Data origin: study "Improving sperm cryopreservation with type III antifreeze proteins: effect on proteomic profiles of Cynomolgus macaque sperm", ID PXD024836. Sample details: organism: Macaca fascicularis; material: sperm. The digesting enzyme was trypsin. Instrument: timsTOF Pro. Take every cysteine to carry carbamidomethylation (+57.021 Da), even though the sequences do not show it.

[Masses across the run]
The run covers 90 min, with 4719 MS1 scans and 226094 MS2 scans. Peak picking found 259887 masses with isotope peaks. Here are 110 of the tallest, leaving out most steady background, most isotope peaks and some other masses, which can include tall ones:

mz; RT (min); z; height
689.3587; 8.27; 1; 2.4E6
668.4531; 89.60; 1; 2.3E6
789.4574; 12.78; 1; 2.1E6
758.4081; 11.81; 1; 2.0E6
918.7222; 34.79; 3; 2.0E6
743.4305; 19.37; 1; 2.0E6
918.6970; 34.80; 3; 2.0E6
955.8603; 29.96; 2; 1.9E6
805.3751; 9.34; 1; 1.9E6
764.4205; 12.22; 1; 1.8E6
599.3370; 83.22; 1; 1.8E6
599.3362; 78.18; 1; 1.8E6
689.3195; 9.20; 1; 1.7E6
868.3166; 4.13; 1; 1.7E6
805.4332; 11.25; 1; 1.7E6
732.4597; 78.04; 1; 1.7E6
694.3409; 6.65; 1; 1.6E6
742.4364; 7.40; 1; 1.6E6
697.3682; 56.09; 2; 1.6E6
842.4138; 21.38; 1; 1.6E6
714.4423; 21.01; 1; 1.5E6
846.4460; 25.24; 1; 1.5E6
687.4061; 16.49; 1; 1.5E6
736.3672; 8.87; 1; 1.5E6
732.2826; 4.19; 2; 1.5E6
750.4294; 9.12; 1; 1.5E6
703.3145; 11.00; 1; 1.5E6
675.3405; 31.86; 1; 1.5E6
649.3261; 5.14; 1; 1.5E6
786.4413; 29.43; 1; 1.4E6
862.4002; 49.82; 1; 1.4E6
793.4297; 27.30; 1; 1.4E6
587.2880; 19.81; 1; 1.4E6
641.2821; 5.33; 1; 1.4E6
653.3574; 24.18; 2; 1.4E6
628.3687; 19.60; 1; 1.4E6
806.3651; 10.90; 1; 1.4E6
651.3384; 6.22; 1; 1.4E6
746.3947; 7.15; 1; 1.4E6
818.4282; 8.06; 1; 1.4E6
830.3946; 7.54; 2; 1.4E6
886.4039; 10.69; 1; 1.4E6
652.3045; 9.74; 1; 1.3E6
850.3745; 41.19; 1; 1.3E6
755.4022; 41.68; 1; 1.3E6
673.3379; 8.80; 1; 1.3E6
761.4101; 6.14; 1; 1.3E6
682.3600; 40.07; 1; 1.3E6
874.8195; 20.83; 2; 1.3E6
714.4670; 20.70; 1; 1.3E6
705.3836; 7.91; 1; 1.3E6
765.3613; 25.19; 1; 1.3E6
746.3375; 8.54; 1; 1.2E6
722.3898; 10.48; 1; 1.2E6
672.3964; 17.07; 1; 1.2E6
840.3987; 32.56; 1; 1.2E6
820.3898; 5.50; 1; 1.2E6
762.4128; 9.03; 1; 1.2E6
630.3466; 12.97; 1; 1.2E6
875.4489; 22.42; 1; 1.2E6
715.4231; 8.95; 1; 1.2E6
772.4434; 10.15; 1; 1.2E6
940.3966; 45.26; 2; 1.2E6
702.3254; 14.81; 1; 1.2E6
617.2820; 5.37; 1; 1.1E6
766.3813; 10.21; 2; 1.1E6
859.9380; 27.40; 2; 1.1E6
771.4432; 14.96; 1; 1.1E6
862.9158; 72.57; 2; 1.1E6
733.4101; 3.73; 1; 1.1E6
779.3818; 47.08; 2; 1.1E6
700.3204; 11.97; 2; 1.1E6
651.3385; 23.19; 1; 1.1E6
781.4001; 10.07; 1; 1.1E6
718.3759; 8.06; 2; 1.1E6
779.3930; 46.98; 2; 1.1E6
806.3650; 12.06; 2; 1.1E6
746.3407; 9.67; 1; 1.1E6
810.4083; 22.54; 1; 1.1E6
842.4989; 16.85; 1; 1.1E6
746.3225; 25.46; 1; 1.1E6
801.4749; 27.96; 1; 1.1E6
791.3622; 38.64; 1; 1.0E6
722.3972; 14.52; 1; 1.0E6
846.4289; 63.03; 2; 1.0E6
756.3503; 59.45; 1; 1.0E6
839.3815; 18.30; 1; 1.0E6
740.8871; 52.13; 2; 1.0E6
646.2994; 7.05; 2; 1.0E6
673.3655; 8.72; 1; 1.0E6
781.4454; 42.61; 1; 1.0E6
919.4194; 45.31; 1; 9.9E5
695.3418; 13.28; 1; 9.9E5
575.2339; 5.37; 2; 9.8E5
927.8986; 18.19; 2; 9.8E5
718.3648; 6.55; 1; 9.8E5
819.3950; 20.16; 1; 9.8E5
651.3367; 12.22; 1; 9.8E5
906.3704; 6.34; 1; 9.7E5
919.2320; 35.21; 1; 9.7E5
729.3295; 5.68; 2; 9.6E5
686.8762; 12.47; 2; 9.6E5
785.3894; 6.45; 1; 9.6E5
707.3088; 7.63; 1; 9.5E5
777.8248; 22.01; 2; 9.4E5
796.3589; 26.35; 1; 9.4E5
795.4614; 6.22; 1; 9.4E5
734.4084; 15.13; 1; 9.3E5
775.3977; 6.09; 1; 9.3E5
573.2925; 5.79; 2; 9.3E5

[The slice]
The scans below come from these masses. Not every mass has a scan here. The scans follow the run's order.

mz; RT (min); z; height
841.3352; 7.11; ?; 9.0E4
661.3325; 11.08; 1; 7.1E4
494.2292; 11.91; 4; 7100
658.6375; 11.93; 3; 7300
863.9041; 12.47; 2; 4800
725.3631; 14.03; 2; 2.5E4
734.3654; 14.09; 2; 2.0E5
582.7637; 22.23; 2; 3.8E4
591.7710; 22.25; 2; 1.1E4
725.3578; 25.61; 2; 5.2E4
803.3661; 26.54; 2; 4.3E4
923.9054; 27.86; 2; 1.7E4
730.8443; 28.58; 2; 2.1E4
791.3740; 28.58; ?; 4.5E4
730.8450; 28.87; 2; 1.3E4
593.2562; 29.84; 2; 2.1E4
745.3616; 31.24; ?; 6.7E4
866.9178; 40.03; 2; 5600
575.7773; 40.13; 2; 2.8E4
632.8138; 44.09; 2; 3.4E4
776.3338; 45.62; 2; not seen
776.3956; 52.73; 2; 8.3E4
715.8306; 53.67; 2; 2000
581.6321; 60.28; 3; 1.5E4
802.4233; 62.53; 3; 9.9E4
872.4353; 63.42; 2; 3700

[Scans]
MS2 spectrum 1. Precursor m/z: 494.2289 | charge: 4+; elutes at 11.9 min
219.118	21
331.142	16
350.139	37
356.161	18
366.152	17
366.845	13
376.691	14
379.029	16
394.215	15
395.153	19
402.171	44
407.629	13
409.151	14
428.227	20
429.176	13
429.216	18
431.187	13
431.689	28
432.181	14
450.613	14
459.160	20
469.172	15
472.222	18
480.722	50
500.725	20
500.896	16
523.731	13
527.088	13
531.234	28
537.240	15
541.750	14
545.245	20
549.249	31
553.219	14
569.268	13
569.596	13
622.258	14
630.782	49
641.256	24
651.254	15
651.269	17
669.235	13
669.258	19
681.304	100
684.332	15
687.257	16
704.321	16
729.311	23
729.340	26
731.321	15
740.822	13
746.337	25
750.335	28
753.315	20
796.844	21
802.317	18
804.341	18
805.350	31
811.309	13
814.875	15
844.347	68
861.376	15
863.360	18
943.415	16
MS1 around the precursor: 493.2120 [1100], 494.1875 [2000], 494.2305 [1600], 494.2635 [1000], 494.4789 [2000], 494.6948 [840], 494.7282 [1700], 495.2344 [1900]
Possible peptides:
* FSIQHTYHVDANDRDR | 90%
Peak labels: 402.171 [int(HTY)], 428.227 [y3-H2O], 429.216 [y3-NH3], 431.187 [y7^2+], 480.722 [y8^2+], 549.249 [y9^2+], 630.782 [y10^2+], 681.304 [y11^2+], 729.311 [y6-NH3], 740.822 [y12-H2O^2+], 746.337 [y6], 805.350 [y13-NH3^2+], 844.347 [y7-NH3], 861.376 [y7], 943.415 [y8-NH3]

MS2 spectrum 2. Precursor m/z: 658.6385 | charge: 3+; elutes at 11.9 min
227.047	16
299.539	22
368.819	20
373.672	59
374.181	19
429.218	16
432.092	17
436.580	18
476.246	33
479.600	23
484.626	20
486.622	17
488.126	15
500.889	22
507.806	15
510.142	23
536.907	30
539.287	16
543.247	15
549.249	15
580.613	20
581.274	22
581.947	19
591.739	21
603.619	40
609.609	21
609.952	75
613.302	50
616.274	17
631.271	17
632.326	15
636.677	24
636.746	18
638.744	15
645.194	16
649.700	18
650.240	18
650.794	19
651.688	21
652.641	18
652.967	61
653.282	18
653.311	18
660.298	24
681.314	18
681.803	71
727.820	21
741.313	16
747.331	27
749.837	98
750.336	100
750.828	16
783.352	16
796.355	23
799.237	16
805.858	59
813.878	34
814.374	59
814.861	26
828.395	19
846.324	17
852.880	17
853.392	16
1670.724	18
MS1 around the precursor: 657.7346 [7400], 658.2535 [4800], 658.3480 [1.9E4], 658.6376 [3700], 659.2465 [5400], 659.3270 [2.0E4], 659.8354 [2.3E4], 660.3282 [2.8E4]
Possible peptides:
* FSIQHTYHVDANDRDR | 70%
Peak labels: 373.672 [y6^2+], 429.218 [y3-NH3], 476.246 [b4], 549.249 [y9^2+], 613.302 [b5], 652.641 [precursor-H2O^3+], 652.967 [precursor-NH3^3+], 681.314 [y11^2+], 741.313 [y12-NH3^2+], 749.837 [y12^2+], 750.336 [y12^2+ M+1], 813.878 [y13^2+], 814.374 [y13^2+ M+1]

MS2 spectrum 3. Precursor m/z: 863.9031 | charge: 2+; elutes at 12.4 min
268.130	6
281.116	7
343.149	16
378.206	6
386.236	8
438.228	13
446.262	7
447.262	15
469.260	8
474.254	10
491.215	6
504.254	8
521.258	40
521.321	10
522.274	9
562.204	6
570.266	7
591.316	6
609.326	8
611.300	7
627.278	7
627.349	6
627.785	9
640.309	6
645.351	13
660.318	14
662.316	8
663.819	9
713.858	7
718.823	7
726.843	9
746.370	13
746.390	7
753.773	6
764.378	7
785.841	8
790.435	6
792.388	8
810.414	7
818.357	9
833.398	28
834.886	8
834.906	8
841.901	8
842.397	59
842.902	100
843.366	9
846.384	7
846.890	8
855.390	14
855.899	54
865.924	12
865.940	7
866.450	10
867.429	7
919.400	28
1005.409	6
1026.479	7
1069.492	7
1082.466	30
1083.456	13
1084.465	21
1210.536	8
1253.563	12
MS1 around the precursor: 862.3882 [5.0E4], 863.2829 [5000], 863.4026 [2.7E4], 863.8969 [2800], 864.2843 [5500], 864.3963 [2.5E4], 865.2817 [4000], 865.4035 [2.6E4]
Possible peptides:
* TGTTLK[+43.0058]YTCHPGYGK | 40%
Peak labels: 474.254 [b5], 645.351 [b6], 818.357 [y7], 855.390 [precursor-NH3^2+], 919.400 [y8], 1069.492 [b9], 1082.466 [y9], 1253.563 [y10]

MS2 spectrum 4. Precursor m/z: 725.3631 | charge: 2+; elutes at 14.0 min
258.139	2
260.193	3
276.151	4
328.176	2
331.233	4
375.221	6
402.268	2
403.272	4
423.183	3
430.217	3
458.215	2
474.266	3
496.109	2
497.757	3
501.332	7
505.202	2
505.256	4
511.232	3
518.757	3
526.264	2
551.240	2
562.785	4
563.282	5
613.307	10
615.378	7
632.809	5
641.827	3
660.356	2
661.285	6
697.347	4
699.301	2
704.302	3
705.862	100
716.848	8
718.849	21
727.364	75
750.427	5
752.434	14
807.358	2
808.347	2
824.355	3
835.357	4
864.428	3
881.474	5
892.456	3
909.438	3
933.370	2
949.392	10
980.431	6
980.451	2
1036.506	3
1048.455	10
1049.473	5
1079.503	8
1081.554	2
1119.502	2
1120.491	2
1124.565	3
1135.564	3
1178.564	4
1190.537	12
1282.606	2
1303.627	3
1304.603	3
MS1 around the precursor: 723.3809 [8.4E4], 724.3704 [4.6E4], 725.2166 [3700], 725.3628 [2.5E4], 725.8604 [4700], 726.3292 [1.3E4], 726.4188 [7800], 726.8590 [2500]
Possible peptides:
* [-18.0106]-EITDQEHNVAALK | 70%
Peak labels: 260.193 [y2], 331.233 [y3], 402.268 [y4], 423.183 [b4-H2O], 501.332 [y5], 551.240 [b5-H2O], 562.785 [y10^2+], 613.307 [y11^2+], 615.378 [y6], 716.848 [precursor-NH3^2+], 752.434 [y7], 807.358 [a7], 835.357 [b7], 881.474 [y8], 949.392 [b8], 1048.455 [b9], 1119.502 [b10], 1124.565 [y10], 1190.537 [b11], 1303.627 [b12]

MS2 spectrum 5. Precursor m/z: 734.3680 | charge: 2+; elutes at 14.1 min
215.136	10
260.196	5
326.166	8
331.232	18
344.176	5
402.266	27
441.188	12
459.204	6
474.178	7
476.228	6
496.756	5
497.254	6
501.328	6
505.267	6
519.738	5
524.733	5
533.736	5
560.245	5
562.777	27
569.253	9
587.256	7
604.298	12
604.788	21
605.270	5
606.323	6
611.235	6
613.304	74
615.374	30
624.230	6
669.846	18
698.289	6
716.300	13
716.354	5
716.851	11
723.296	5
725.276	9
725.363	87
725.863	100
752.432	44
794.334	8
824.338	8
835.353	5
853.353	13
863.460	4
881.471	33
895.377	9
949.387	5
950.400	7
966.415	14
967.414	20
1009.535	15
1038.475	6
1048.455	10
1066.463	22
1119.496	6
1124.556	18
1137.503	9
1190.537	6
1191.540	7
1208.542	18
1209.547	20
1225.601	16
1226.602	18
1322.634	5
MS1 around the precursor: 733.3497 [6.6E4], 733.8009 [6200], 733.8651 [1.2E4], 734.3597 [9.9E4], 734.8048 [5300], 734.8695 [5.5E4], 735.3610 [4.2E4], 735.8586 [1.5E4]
Possible peptides:
* EITDQEHNVAALK | 99%
Peak labels: 215.136 [a2], 260.196 [y2], 326.166 [b3-H2O], 331.232 [y3], 344.176 [b3], 402.266 [y4], 441.188 [b4-H2O], 459.204 [b4], 474.178 [int(TDQE)], 496.756 [y9-NH3^2+], 497.254 [y9-NH3^2+ M+1], 501.328 [y5], 505.267 [y9^2+], 524.733 [b9-H2O^2+], 533.736 [b9^2+], 560.245 [b10-H2O^2+], 562.777 [y10^2+], 569.253 [b10^2+], 587.256 [b5], 604.298 [y11-H2O^2+], 604.788 [y11-NH3^2+], 613.304 [y11^2+], 615.374 [y6], 669.846 [y12^2+], 698.289 [b6-H2O], 716.300 [b6], 725.363 [precursor-H2O^2+], 725.863 [precursor-NH3^2+], 752.432 [y7], 835.353 [b7-H2O], 853.353 [b7], 863.460 [y8-H2O], 881.471 [y8], 949.387 [b8-H2O], 1009.535 [y9], 1038.475 [a9], 1048.455 [b9-H2O], 1066.463 [b9], 1119.496 [b10-H2O], 1124.556 [y10], 1137.503 [b10], 1190.537 [b11-H2O], 1191.540 [b11-H2O M+1], 1208.542 [b11], 1209.547 [b11 M+1], 1225.601 [y11], 1226.602 [y11 M+1]

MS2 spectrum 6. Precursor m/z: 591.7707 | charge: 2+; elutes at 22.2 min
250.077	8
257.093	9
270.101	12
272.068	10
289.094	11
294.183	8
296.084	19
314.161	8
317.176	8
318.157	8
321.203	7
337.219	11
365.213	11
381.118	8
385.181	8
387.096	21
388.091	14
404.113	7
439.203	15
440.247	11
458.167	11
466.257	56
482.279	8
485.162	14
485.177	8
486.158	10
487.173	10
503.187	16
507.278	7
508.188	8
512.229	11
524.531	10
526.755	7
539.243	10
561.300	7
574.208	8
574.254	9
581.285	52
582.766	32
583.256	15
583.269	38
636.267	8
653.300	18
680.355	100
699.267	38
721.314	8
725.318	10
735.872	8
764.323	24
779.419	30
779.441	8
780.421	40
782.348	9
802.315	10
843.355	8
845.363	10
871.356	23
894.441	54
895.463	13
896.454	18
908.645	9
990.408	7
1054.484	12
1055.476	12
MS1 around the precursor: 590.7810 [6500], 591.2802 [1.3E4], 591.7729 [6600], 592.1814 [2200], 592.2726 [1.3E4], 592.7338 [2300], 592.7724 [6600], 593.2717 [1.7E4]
Possible peptides:
* QCDVVDTAFK | 99%
Peak labels: 272.068 [b2-NH3], 289.094 [b2], 294.183 [y2], 365.213 [y3], 387.096 [b3-NH3], 404.113 [b3], 466.257 [y4], 485.177 [b4-H2O], 486.158 [b4-NH3], 503.187 [b4], 581.285 [y5], 582.766 [precursor-H2O^2+], 583.269 [precursor-NH3^2+], 680.355 [y6], 699.267 [b6-H2O], 779.419 [y7], 871.356 [b8-H2O], 894.441 [y8], 1054.484 [y9]

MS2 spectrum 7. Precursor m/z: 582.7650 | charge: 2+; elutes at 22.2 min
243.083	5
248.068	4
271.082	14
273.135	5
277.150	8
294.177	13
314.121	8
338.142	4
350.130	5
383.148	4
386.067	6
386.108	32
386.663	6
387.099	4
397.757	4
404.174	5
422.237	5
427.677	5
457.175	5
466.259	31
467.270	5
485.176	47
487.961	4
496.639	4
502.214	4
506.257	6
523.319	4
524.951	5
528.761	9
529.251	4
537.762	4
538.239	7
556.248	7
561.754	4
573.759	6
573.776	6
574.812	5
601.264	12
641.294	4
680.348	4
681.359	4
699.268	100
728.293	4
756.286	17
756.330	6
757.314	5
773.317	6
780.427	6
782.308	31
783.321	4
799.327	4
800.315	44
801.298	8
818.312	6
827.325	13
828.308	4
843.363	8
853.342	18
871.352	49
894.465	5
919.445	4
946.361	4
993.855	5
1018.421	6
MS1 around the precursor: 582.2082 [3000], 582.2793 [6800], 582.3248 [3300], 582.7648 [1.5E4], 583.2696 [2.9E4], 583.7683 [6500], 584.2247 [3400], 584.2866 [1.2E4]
Compared with scan 6, the neutral mass is about 18.01 Da lighter. The peaks in common include that scan's y2, y4 and y6. Moved by the same mass: that scan's b3 to 386.108, b4 to 485.176.
Possible peptides:
* QCD[-18.0106]VVDTAFK | 75%
* QCDVVD[-18.0106]TAFK | 5%
Peak labels for the first candidate: 271.082 [b2-H2O], 277.150 [y2-NH3], 294.177 [y2], 386.108 [b3], 466.259 [y4], 485.176 [b4], 573.759 [precursor-H2O^2+], 680.348 [y6], 699.268 [b6], 782.308 [b7-H2O], 800.315 [b7], 853.342 [b8-H2O], 871.352 [b8], 1018.421 [b9]

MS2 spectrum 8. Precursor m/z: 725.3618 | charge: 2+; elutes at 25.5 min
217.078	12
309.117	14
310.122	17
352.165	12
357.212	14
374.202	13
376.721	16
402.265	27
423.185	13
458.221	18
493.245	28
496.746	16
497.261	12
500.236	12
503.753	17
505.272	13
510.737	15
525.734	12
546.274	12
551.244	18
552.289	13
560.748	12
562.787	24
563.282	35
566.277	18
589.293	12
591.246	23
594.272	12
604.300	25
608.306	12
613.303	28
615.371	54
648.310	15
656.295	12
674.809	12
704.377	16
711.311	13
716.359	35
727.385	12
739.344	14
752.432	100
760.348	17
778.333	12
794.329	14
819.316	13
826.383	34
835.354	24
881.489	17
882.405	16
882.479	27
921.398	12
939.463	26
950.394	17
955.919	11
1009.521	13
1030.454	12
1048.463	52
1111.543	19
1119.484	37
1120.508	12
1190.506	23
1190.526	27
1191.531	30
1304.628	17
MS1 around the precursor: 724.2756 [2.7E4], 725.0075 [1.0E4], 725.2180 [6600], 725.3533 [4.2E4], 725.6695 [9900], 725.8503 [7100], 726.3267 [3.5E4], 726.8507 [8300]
Compared with scan 5, this peptide measures about 18.01 Da lighter. The peaks in common include scan 5's y4, y6, y7, y8, y9, y9^2+, y10^2+ and y11^2+. Moved by the same mass: that scan's b7 to 835.354, b9 to 1048.463, b10 to 1119.484, b11 to 1190.526.
Possible peptides:
* [-18.0106]-EITDQEHNVAALK | 65%
Peak labels: 376.721 [y7^2+], 402.265 [y4], 423.185 [b4-H2O], 458.221 [int(ITDQ)], 505.272 [y9^2+], 551.244 [b5-H2O], 562.787 [y10^2+], 604.300 [y11-H2O^2+], 613.303 [y11^2+], 615.371 [y6], 716.359 [precursor-H2O^2+], 752.432 [y7], 835.354 [b7], 881.489 [y8], 1009.521 [y9], 1030.454 [b9-H2O], 1048.463 [b9], 1119.484 [b10], 1190.526 [b11], 1191.531 [b11 M+1]

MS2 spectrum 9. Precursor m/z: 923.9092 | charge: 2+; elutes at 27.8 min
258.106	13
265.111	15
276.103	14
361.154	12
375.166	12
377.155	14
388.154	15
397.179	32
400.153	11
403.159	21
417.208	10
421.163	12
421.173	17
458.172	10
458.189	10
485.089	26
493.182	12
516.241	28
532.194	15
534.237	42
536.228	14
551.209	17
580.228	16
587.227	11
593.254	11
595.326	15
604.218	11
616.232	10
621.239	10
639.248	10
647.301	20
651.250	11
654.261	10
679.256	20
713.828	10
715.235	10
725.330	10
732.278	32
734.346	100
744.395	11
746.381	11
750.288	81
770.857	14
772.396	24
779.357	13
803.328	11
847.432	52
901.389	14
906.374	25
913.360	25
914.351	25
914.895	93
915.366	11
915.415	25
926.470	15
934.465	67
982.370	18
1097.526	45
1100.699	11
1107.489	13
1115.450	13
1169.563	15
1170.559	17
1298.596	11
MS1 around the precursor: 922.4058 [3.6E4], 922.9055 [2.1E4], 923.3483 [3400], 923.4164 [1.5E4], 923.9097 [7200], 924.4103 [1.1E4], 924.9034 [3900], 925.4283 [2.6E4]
Possible peptides:
* EYQEEAYSISLHPSGH | 99%
Peak labels: 258.106 [int(QE)], 397.179 [y4], 403.159 [b3-H2O], 421.163 [b3], 532.194 [b4-H2O], 534.237 [y5], 679.256 [b5], 713.828 [y13^2+], 732.278 [b6-H2O], 734.346 [y7], 750.288 [b6], 847.432 [y8], 914.895 [precursor-H2O^2+], 934.465 [y9], 982.370 [b8-H2O], 1097.526 [y10]

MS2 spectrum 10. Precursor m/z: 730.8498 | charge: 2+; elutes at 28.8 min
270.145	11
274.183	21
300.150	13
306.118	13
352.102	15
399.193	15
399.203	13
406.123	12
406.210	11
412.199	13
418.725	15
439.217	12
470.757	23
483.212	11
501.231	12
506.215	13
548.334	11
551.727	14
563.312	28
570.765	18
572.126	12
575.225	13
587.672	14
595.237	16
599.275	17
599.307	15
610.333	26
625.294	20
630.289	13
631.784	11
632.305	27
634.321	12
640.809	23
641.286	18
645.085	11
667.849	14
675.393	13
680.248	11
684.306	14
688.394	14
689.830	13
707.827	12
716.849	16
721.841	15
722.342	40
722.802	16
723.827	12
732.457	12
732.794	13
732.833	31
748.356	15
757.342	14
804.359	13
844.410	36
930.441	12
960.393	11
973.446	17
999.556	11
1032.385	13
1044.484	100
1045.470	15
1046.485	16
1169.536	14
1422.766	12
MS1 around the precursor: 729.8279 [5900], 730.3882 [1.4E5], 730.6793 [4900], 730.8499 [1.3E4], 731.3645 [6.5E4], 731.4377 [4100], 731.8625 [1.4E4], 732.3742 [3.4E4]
Possible peptides:
* TPAFAESVT[-18.0106]EGDVR | 15%
* TPAFAESVTEGD[-18.0106]VR | 10%
* TPAFAESVTE[-18.0106]GDVR | 10%
* TPAFAES[-18.0106]VTEGDVR | 5%
Peak labels for the first candidate: 270.145 [b3], 274.183 [y2], 399.203 [b4-H2O], 599.275 [b6-H2O], 641.286 [y6-NH3], 721.841 [precursor-H2O^2+], 722.342 [precursor-NH3^2+], 844.410 [y8], 973.446 [y9], 1044.484 [y10]

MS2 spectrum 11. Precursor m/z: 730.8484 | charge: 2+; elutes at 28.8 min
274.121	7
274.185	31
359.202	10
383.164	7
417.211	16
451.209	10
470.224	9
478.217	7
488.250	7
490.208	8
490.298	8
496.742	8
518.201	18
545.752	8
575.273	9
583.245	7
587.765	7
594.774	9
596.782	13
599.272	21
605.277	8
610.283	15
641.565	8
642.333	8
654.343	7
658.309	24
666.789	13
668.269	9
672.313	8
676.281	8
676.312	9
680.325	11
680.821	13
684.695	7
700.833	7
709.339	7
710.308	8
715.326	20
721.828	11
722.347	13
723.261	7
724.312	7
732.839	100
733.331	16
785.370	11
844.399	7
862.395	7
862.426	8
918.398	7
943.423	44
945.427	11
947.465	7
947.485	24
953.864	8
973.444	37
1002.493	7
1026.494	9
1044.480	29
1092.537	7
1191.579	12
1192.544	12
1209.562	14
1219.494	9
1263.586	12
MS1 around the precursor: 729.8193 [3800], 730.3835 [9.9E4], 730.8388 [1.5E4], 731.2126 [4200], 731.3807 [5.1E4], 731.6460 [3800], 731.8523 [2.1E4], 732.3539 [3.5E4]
Possible peptides:
* TPAFAESVT[-18.0106]EGDVR | 65%
* TPAFAE[-18.0106]SVTEGDVR | 15%
* TPAFAES[-18.0106]VTEGDVR | 5%
Peak labels for the first candidate: 274.185 [y2], 417.211 [b4], 478.217 [y9-H2O^2+], 488.250 [b5], 575.273 [y5], 587.765 [y11-NH3^2+], 599.272 [b6-H2O], 658.309 [y6], 680.325 [y13^2+], 680.821 [y13^2+ M+1], 721.828 [precursor-H2O^2+], 722.347 [precursor-NH3^2+], 785.370 [b8-H2O], 844.399 [y8], 973.444 [y9], 1026.494 [y10-H2O], 1044.480 [y10], 1191.579 [y11]

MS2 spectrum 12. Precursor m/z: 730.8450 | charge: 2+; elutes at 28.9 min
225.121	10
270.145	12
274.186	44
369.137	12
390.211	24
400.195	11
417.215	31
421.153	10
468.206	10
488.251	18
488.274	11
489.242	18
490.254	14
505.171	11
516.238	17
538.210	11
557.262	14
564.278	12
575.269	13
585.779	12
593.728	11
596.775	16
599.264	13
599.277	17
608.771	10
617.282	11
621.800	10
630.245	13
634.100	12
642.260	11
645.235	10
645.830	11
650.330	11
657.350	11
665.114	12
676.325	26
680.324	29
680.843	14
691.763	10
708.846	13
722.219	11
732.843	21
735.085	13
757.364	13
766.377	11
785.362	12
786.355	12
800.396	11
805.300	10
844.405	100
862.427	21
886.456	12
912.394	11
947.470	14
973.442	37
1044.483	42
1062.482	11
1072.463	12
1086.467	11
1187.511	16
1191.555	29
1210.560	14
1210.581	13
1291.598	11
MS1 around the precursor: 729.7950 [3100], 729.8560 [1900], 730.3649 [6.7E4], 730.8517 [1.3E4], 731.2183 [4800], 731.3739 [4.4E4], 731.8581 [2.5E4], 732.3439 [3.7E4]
Possible peptides: unknown

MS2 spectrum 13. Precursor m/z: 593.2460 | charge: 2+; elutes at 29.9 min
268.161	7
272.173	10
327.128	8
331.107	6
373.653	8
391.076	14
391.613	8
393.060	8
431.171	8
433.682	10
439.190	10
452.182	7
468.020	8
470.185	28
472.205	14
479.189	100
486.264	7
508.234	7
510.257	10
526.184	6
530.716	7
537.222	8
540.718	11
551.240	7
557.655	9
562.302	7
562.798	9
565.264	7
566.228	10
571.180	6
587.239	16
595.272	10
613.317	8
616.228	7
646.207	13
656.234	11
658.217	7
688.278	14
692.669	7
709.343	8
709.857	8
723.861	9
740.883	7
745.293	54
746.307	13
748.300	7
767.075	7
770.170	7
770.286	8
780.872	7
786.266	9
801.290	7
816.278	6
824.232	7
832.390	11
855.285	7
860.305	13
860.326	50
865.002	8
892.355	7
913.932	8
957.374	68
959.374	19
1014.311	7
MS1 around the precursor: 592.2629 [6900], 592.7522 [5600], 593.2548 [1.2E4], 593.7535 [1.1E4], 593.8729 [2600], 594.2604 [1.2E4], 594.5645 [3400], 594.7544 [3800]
Possible peptides:
* DIPDGTDCHR | 99%
Peak labels: 470.185 [y8-H2O^2+], 472.205 [y3], 479.189 [y8^2+], 587.239 [y4], 646.207 [int(PDGTDC)], 688.278 [y5], 745.293 [y6], 860.326 [y7], 957.374 [y8]

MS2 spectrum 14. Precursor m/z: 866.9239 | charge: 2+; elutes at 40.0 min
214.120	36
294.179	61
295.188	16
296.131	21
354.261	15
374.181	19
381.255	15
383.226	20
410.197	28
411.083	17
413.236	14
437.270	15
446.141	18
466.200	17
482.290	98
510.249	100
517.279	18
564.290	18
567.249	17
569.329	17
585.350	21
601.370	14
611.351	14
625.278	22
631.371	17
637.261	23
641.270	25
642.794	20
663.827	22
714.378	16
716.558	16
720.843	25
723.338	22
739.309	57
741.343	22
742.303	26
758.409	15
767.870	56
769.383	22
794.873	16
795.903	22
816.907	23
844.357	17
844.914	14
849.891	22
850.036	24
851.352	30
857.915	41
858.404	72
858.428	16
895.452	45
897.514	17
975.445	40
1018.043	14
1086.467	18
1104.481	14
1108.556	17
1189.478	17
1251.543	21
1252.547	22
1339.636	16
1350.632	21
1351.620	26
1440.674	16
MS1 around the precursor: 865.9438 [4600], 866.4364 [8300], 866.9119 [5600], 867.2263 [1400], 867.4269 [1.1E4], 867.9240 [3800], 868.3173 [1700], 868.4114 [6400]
Possible peptides:
* TPALVFEHVNN[+0.9840]TDFK | 98%
Peak labels: 294.179 [y2], 383.226 [b4], 466.200 [int(HVNN[+0.9840])], 482.290 [b5], 510.249 [y4], 611.351 [b6-H2O], 625.278 [y5], 723.338 [y12-H2O^2+], 739.309 [y6], 758.409 [b7], 767.870 [y13^2+], 857.915 [precursor-H2O^2+], 858.428 [precursor-NH3^2+], 895.452 [b8], 975.445 [y8], 1086.467 [y9-H2O], 1104.481 [y9], 1108.556 [b10], 1251.543 [y10], 1252.547 [y10 M+1], 1350.632 [y11]

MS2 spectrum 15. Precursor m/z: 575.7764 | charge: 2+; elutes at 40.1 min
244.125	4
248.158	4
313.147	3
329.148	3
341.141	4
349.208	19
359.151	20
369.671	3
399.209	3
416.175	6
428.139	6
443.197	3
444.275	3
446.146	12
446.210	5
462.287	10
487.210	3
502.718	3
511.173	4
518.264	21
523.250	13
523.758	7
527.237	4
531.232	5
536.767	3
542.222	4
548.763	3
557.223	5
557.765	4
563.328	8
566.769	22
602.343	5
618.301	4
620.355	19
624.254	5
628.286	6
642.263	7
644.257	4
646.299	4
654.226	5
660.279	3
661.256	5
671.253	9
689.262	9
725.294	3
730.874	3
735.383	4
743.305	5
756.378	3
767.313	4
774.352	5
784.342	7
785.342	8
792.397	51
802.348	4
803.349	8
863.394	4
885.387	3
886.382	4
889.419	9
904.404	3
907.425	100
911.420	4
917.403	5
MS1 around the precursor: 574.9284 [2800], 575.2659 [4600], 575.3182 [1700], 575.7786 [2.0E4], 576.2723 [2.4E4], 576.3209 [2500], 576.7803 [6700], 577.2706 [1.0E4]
Possible peptides:
* DKDGDGTITTK | 99%
Peak labels: 244.125 [b2], 248.158 [y2], 341.141 [b3-H2O], 349.208 [y3], 359.151 [b3], 416.175 [b4], 443.197 [b9-H2O^2+], 444.275 [y4-H2O], 462.287 [y4], 502.718 [b10^2+], 518.264 [y10^2+], 563.328 [y5], 566.769 [precursor-H2O^2+], 602.343 [y6-H2O], 620.355 [y6], 671.253 [b7-H2O], 689.262 [b7], 735.383 [y7], 774.352 [a8], 784.342 [b8-H2O], 792.397 [y8], 802.348 [b8], 885.387 [b9-H2O], 886.382 [b9-NH3], 889.419 [y9-H2O], 907.425 [y9]

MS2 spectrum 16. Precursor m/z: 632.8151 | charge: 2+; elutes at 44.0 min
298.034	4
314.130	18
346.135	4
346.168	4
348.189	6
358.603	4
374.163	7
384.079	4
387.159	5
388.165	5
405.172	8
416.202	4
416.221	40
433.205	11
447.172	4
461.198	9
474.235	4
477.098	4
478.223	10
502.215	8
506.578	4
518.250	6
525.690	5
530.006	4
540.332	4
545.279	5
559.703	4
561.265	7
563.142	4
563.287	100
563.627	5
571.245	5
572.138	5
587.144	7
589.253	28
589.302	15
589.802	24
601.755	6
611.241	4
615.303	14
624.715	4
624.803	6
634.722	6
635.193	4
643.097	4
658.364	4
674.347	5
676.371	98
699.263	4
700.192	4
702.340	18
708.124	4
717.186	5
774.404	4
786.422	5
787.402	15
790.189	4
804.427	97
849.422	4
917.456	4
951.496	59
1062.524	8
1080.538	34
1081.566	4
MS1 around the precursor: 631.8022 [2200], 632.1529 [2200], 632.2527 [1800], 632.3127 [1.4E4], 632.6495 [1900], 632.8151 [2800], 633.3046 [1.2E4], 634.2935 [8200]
Possible peptides:
* SPEFQLFGSPR | 99%
Peak labels: 314.130 [b3], 405.172 [int(EFQ)], 416.221 [y4], 433.205 [a4], 461.198 [b4], 545.279 [y5-H2O], 561.265 [a5], 563.287 [y5], 571.245 [b5-H2O], 589.253 [b5], 589.302 [y10^2+], 615.303 [int(PEFQL)], 658.364 [y6-H2O], 674.347 [a6], 676.371 [y6], 702.340 [b6], 786.422 [y7-H2O], 787.402 [y7-NH3], 804.427 [y7], 951.496 [y8], 1062.524 [y9-H2O], 1080.538 [y9]

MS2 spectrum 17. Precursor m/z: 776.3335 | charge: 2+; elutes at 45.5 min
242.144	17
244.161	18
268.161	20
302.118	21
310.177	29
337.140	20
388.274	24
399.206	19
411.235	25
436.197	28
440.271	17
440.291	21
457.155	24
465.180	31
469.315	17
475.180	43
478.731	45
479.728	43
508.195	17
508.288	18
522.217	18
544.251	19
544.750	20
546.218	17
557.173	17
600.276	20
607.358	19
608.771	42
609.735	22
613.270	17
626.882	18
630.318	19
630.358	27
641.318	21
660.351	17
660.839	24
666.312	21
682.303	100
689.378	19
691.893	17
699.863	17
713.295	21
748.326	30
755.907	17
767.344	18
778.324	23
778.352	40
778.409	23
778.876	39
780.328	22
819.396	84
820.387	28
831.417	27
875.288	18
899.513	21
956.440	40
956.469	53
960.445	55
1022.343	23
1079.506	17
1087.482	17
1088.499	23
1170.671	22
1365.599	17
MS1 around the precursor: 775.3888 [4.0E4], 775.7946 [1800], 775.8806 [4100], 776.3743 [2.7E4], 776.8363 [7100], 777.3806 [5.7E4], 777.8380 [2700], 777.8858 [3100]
Possible peptides:
* GMFEMHCEELIR | 99%
Peak labels: 465.180 [b4], 478.731 [y7^2+], 544.251 [y8^2+], 544.750 [y8^2+ M+1], 608.771 [y9^2+], 682.303 [y10^2+], 819.396 [y6], 875.288 [b7-H2O], 1022.343 [b8]

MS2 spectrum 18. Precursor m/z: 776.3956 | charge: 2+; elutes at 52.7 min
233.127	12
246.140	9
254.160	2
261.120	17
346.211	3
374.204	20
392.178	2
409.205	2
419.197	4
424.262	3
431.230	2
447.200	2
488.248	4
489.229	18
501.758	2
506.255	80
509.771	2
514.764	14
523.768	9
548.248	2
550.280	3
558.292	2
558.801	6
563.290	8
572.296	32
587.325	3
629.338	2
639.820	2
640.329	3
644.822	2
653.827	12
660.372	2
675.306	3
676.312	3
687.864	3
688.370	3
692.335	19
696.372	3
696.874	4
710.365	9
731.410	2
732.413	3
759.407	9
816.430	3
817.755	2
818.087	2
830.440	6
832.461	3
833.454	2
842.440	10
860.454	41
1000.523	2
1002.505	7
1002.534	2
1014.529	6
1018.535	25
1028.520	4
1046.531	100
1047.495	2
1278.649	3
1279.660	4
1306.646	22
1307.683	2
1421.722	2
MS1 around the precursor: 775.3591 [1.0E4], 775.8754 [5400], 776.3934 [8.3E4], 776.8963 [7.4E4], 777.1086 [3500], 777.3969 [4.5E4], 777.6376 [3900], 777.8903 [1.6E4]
Possible peptides:
* RPGIYTATWPYLN | 99%
Peak labels: 233.127 [int(PY-CO)], 246.140 [y2], 254.160 [b2], 261.120 [int(PY)], 374.204 [int(PYL)], 392.178 [y3-NH3], 409.205 [y3], 424.262 [b4], 447.200 [int(WPY)], 488.248 [y4-H2O], 489.229 [y4-NH3], 506.255 [y4], 514.764 [b9-H2O^2+], 523.768 [b9^2+], 548.248 [int(TWPY)], 563.290 [b10-H2O^2+], 572.296 [b10^2+], 587.325 [b5], 644.822 [b11-H2O^2+], 653.827 [b11^2+], 660.372 [a6], 675.306 [y5-NH3], 688.370 [b6], 692.335 [y5], 710.365 [b12^2+], 731.410 [a7], 759.407 [b7], 832.461 [a8], 842.440 [b8-H2O], 860.454 [b8], 1018.535 [a9], 1028.520 [b9-H2O], 1046.531 [b9], 1278.649 [a11], 1279.660 [a11 M+1], 1306.646 [b11]

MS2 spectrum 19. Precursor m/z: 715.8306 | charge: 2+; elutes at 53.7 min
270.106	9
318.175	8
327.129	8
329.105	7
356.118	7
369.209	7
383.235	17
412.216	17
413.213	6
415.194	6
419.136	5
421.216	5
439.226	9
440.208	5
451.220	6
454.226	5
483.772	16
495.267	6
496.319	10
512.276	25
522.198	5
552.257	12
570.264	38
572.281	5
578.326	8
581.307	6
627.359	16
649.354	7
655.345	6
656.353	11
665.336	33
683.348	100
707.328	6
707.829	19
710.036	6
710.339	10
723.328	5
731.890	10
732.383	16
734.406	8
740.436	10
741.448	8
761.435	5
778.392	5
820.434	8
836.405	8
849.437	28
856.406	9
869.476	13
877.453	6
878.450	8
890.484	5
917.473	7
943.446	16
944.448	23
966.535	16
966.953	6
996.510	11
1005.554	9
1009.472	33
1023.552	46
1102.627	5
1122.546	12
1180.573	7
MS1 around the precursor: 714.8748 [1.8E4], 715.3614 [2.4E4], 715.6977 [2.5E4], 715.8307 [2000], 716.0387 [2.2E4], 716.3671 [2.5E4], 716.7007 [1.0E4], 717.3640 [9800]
Possible peptides: unidentified

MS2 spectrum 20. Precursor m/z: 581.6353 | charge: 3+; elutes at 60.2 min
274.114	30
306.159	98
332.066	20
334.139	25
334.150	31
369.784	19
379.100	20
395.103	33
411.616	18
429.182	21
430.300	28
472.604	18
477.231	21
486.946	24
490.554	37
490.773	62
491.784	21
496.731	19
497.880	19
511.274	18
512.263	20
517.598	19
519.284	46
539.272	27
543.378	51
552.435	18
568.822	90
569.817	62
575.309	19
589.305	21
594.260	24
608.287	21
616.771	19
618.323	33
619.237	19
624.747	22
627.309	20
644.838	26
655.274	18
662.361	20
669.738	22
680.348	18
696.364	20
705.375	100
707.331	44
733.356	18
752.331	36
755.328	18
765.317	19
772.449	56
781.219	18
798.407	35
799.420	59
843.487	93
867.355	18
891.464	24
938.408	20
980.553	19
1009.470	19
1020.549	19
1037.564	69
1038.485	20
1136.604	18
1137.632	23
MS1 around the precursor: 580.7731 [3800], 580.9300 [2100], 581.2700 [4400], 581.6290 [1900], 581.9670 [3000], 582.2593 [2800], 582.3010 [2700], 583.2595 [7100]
Possible peptides:
* FWSWVGHANDIGLLK | 99%
Peak labels: 274.114 [int(WS)], 306.159 [a2], 334.150 [b2], 430.300 [y4], 490.773 [y9^2+], 519.284 [y10^2+], 543.378 [y5], 568.822 [y11^2+], 696.364 [y13-H2O^2+], 705.375 [y13^2+], 733.356 [b13-H2O^2+], 772.449 [y7], 798.407 [y14^2+], 843.487 [y8], 980.553 [y9], 1020.549 [y10-NH3], 1037.564 [y10]

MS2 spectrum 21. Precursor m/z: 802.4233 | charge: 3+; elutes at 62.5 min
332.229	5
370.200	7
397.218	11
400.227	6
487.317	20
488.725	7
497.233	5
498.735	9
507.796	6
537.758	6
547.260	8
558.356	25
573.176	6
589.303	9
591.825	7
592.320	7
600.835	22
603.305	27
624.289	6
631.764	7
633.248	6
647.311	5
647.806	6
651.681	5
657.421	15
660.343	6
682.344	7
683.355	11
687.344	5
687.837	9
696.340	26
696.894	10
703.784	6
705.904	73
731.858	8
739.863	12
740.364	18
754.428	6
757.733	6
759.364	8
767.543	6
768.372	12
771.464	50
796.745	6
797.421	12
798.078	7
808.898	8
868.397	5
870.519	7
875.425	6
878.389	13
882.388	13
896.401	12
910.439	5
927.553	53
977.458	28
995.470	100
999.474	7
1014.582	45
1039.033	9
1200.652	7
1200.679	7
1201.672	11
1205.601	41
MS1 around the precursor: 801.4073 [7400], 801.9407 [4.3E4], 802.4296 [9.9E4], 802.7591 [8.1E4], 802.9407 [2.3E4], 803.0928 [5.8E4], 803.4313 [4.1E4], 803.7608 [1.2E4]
Possible peptides:
* IIGEHGDSSVPLWSGVNVAGVALK | 90%
Peak labels: 397.218 [int(PLW)], 487.317 [y5], 507.796 [y11^2+], 537.758 [b11-H2O^2+], 558.356 [y6], 589.303 [b6-H2O], 591.825 [y12-H2O^2+], 592.320 [y12-NH3^2+], 600.835 [y12^2+], 603.305 [b12^2+], 657.421 [y7], 687.344 [b13-H2O^2+], 696.340 [b13^2+], 696.894 [y14-H2O^2+], 705.904 [y14^2+], 739.863 [b14^2+], 740.364 [b14^2+ M+1], 759.364 [b15-H2O^2+], 768.372 [b15^2+], 771.464 [y8], 796.745 [precursor-NH3^3+], 808.898 [b16-H2O^2+], 878.389 [b9-H2O], 896.401 [b9], 927.553 [y10], 977.458 [b10-H2O], 995.470 [b10], 1014.582 [y11], 1200.652 [y12], 1205.601 [b12]

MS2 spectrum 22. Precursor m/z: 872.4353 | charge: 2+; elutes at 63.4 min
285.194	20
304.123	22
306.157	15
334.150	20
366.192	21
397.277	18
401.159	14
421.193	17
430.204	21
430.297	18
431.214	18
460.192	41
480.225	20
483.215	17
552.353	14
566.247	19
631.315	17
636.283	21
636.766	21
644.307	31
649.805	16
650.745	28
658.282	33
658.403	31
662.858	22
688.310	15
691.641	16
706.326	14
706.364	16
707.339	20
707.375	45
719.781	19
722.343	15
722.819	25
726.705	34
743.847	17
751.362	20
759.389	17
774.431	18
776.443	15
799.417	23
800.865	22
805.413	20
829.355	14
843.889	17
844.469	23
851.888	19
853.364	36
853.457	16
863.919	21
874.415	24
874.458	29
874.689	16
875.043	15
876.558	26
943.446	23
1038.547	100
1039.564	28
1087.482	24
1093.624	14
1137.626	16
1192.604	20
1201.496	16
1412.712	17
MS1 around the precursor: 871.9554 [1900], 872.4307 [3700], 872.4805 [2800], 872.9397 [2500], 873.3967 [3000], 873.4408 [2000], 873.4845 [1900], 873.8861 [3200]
Against scan 20, this peptide measures about 0.97 Da heavier. Recurring here: scan 20's b2 and y4. Moved by the same mass: scan 20's y8 to 844.469, y10 to 1038.547.
Possible peptides:
* FWSWVGHAN[+0.9840]DIGLLK | 98%
Peak labels: 306.157 [a2], 334.150 [b2], 397.277 [int(IGLL)], 401.159 [int(N[+0.9840]DIG)], 430.204 [int(SWVG)], 430.297 [y4], 460.192 [int(WSW)], 658.403 [y6], 688.310 [b5-H2O], 706.326 [b5], 844.469 [y8], 863.919 [precursor-NH3^2+], 1038.547 [y10], 1137.626 [y11], 1201.496 [b10]

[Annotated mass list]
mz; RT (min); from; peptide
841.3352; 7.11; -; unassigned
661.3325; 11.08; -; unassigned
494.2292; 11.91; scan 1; FSIQHTYHVDANDRDR
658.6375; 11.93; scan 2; FSIQHTYHVDANDRDR (uncertain)
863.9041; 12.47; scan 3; TGTTLK[+43.0058]YTCHPGYGK (only a guess)
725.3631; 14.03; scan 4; [-18.0106]-EITDQEHNVAALK (uncertain)
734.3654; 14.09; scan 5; EITDQEHNVAALK
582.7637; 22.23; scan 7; QCD[-18.0106]VVDTAFK (uncertain)
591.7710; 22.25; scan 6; QCDVVDTAFK
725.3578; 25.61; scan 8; [-18.0106]-EITDQEHNVAALK (uncertain)
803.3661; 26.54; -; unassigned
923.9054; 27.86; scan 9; EYQEEAYSISLHPSGH
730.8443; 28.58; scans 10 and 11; TPAFAESVT[-18.0106]EGDVR (site uncertain)
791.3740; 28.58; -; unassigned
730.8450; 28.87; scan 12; unassigned
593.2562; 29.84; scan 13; DIPDGTDCHR
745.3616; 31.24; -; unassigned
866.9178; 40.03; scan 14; TPALVFEHVNN[+0.9840]TDFK
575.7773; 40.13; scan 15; DKDGDGTITTK
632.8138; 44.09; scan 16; SPEFQLFGSPR
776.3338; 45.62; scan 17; GMFEMHCEELIR
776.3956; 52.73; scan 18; RPGIYTATWPYLN
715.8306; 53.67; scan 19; unassigned
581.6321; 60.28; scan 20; FWSWVGHANDIGLLK
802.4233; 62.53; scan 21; IIGEHGDSSVPLWSGVNVAGVALK
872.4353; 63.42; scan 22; FWSWVGHAN[+0.9840]DIGLLK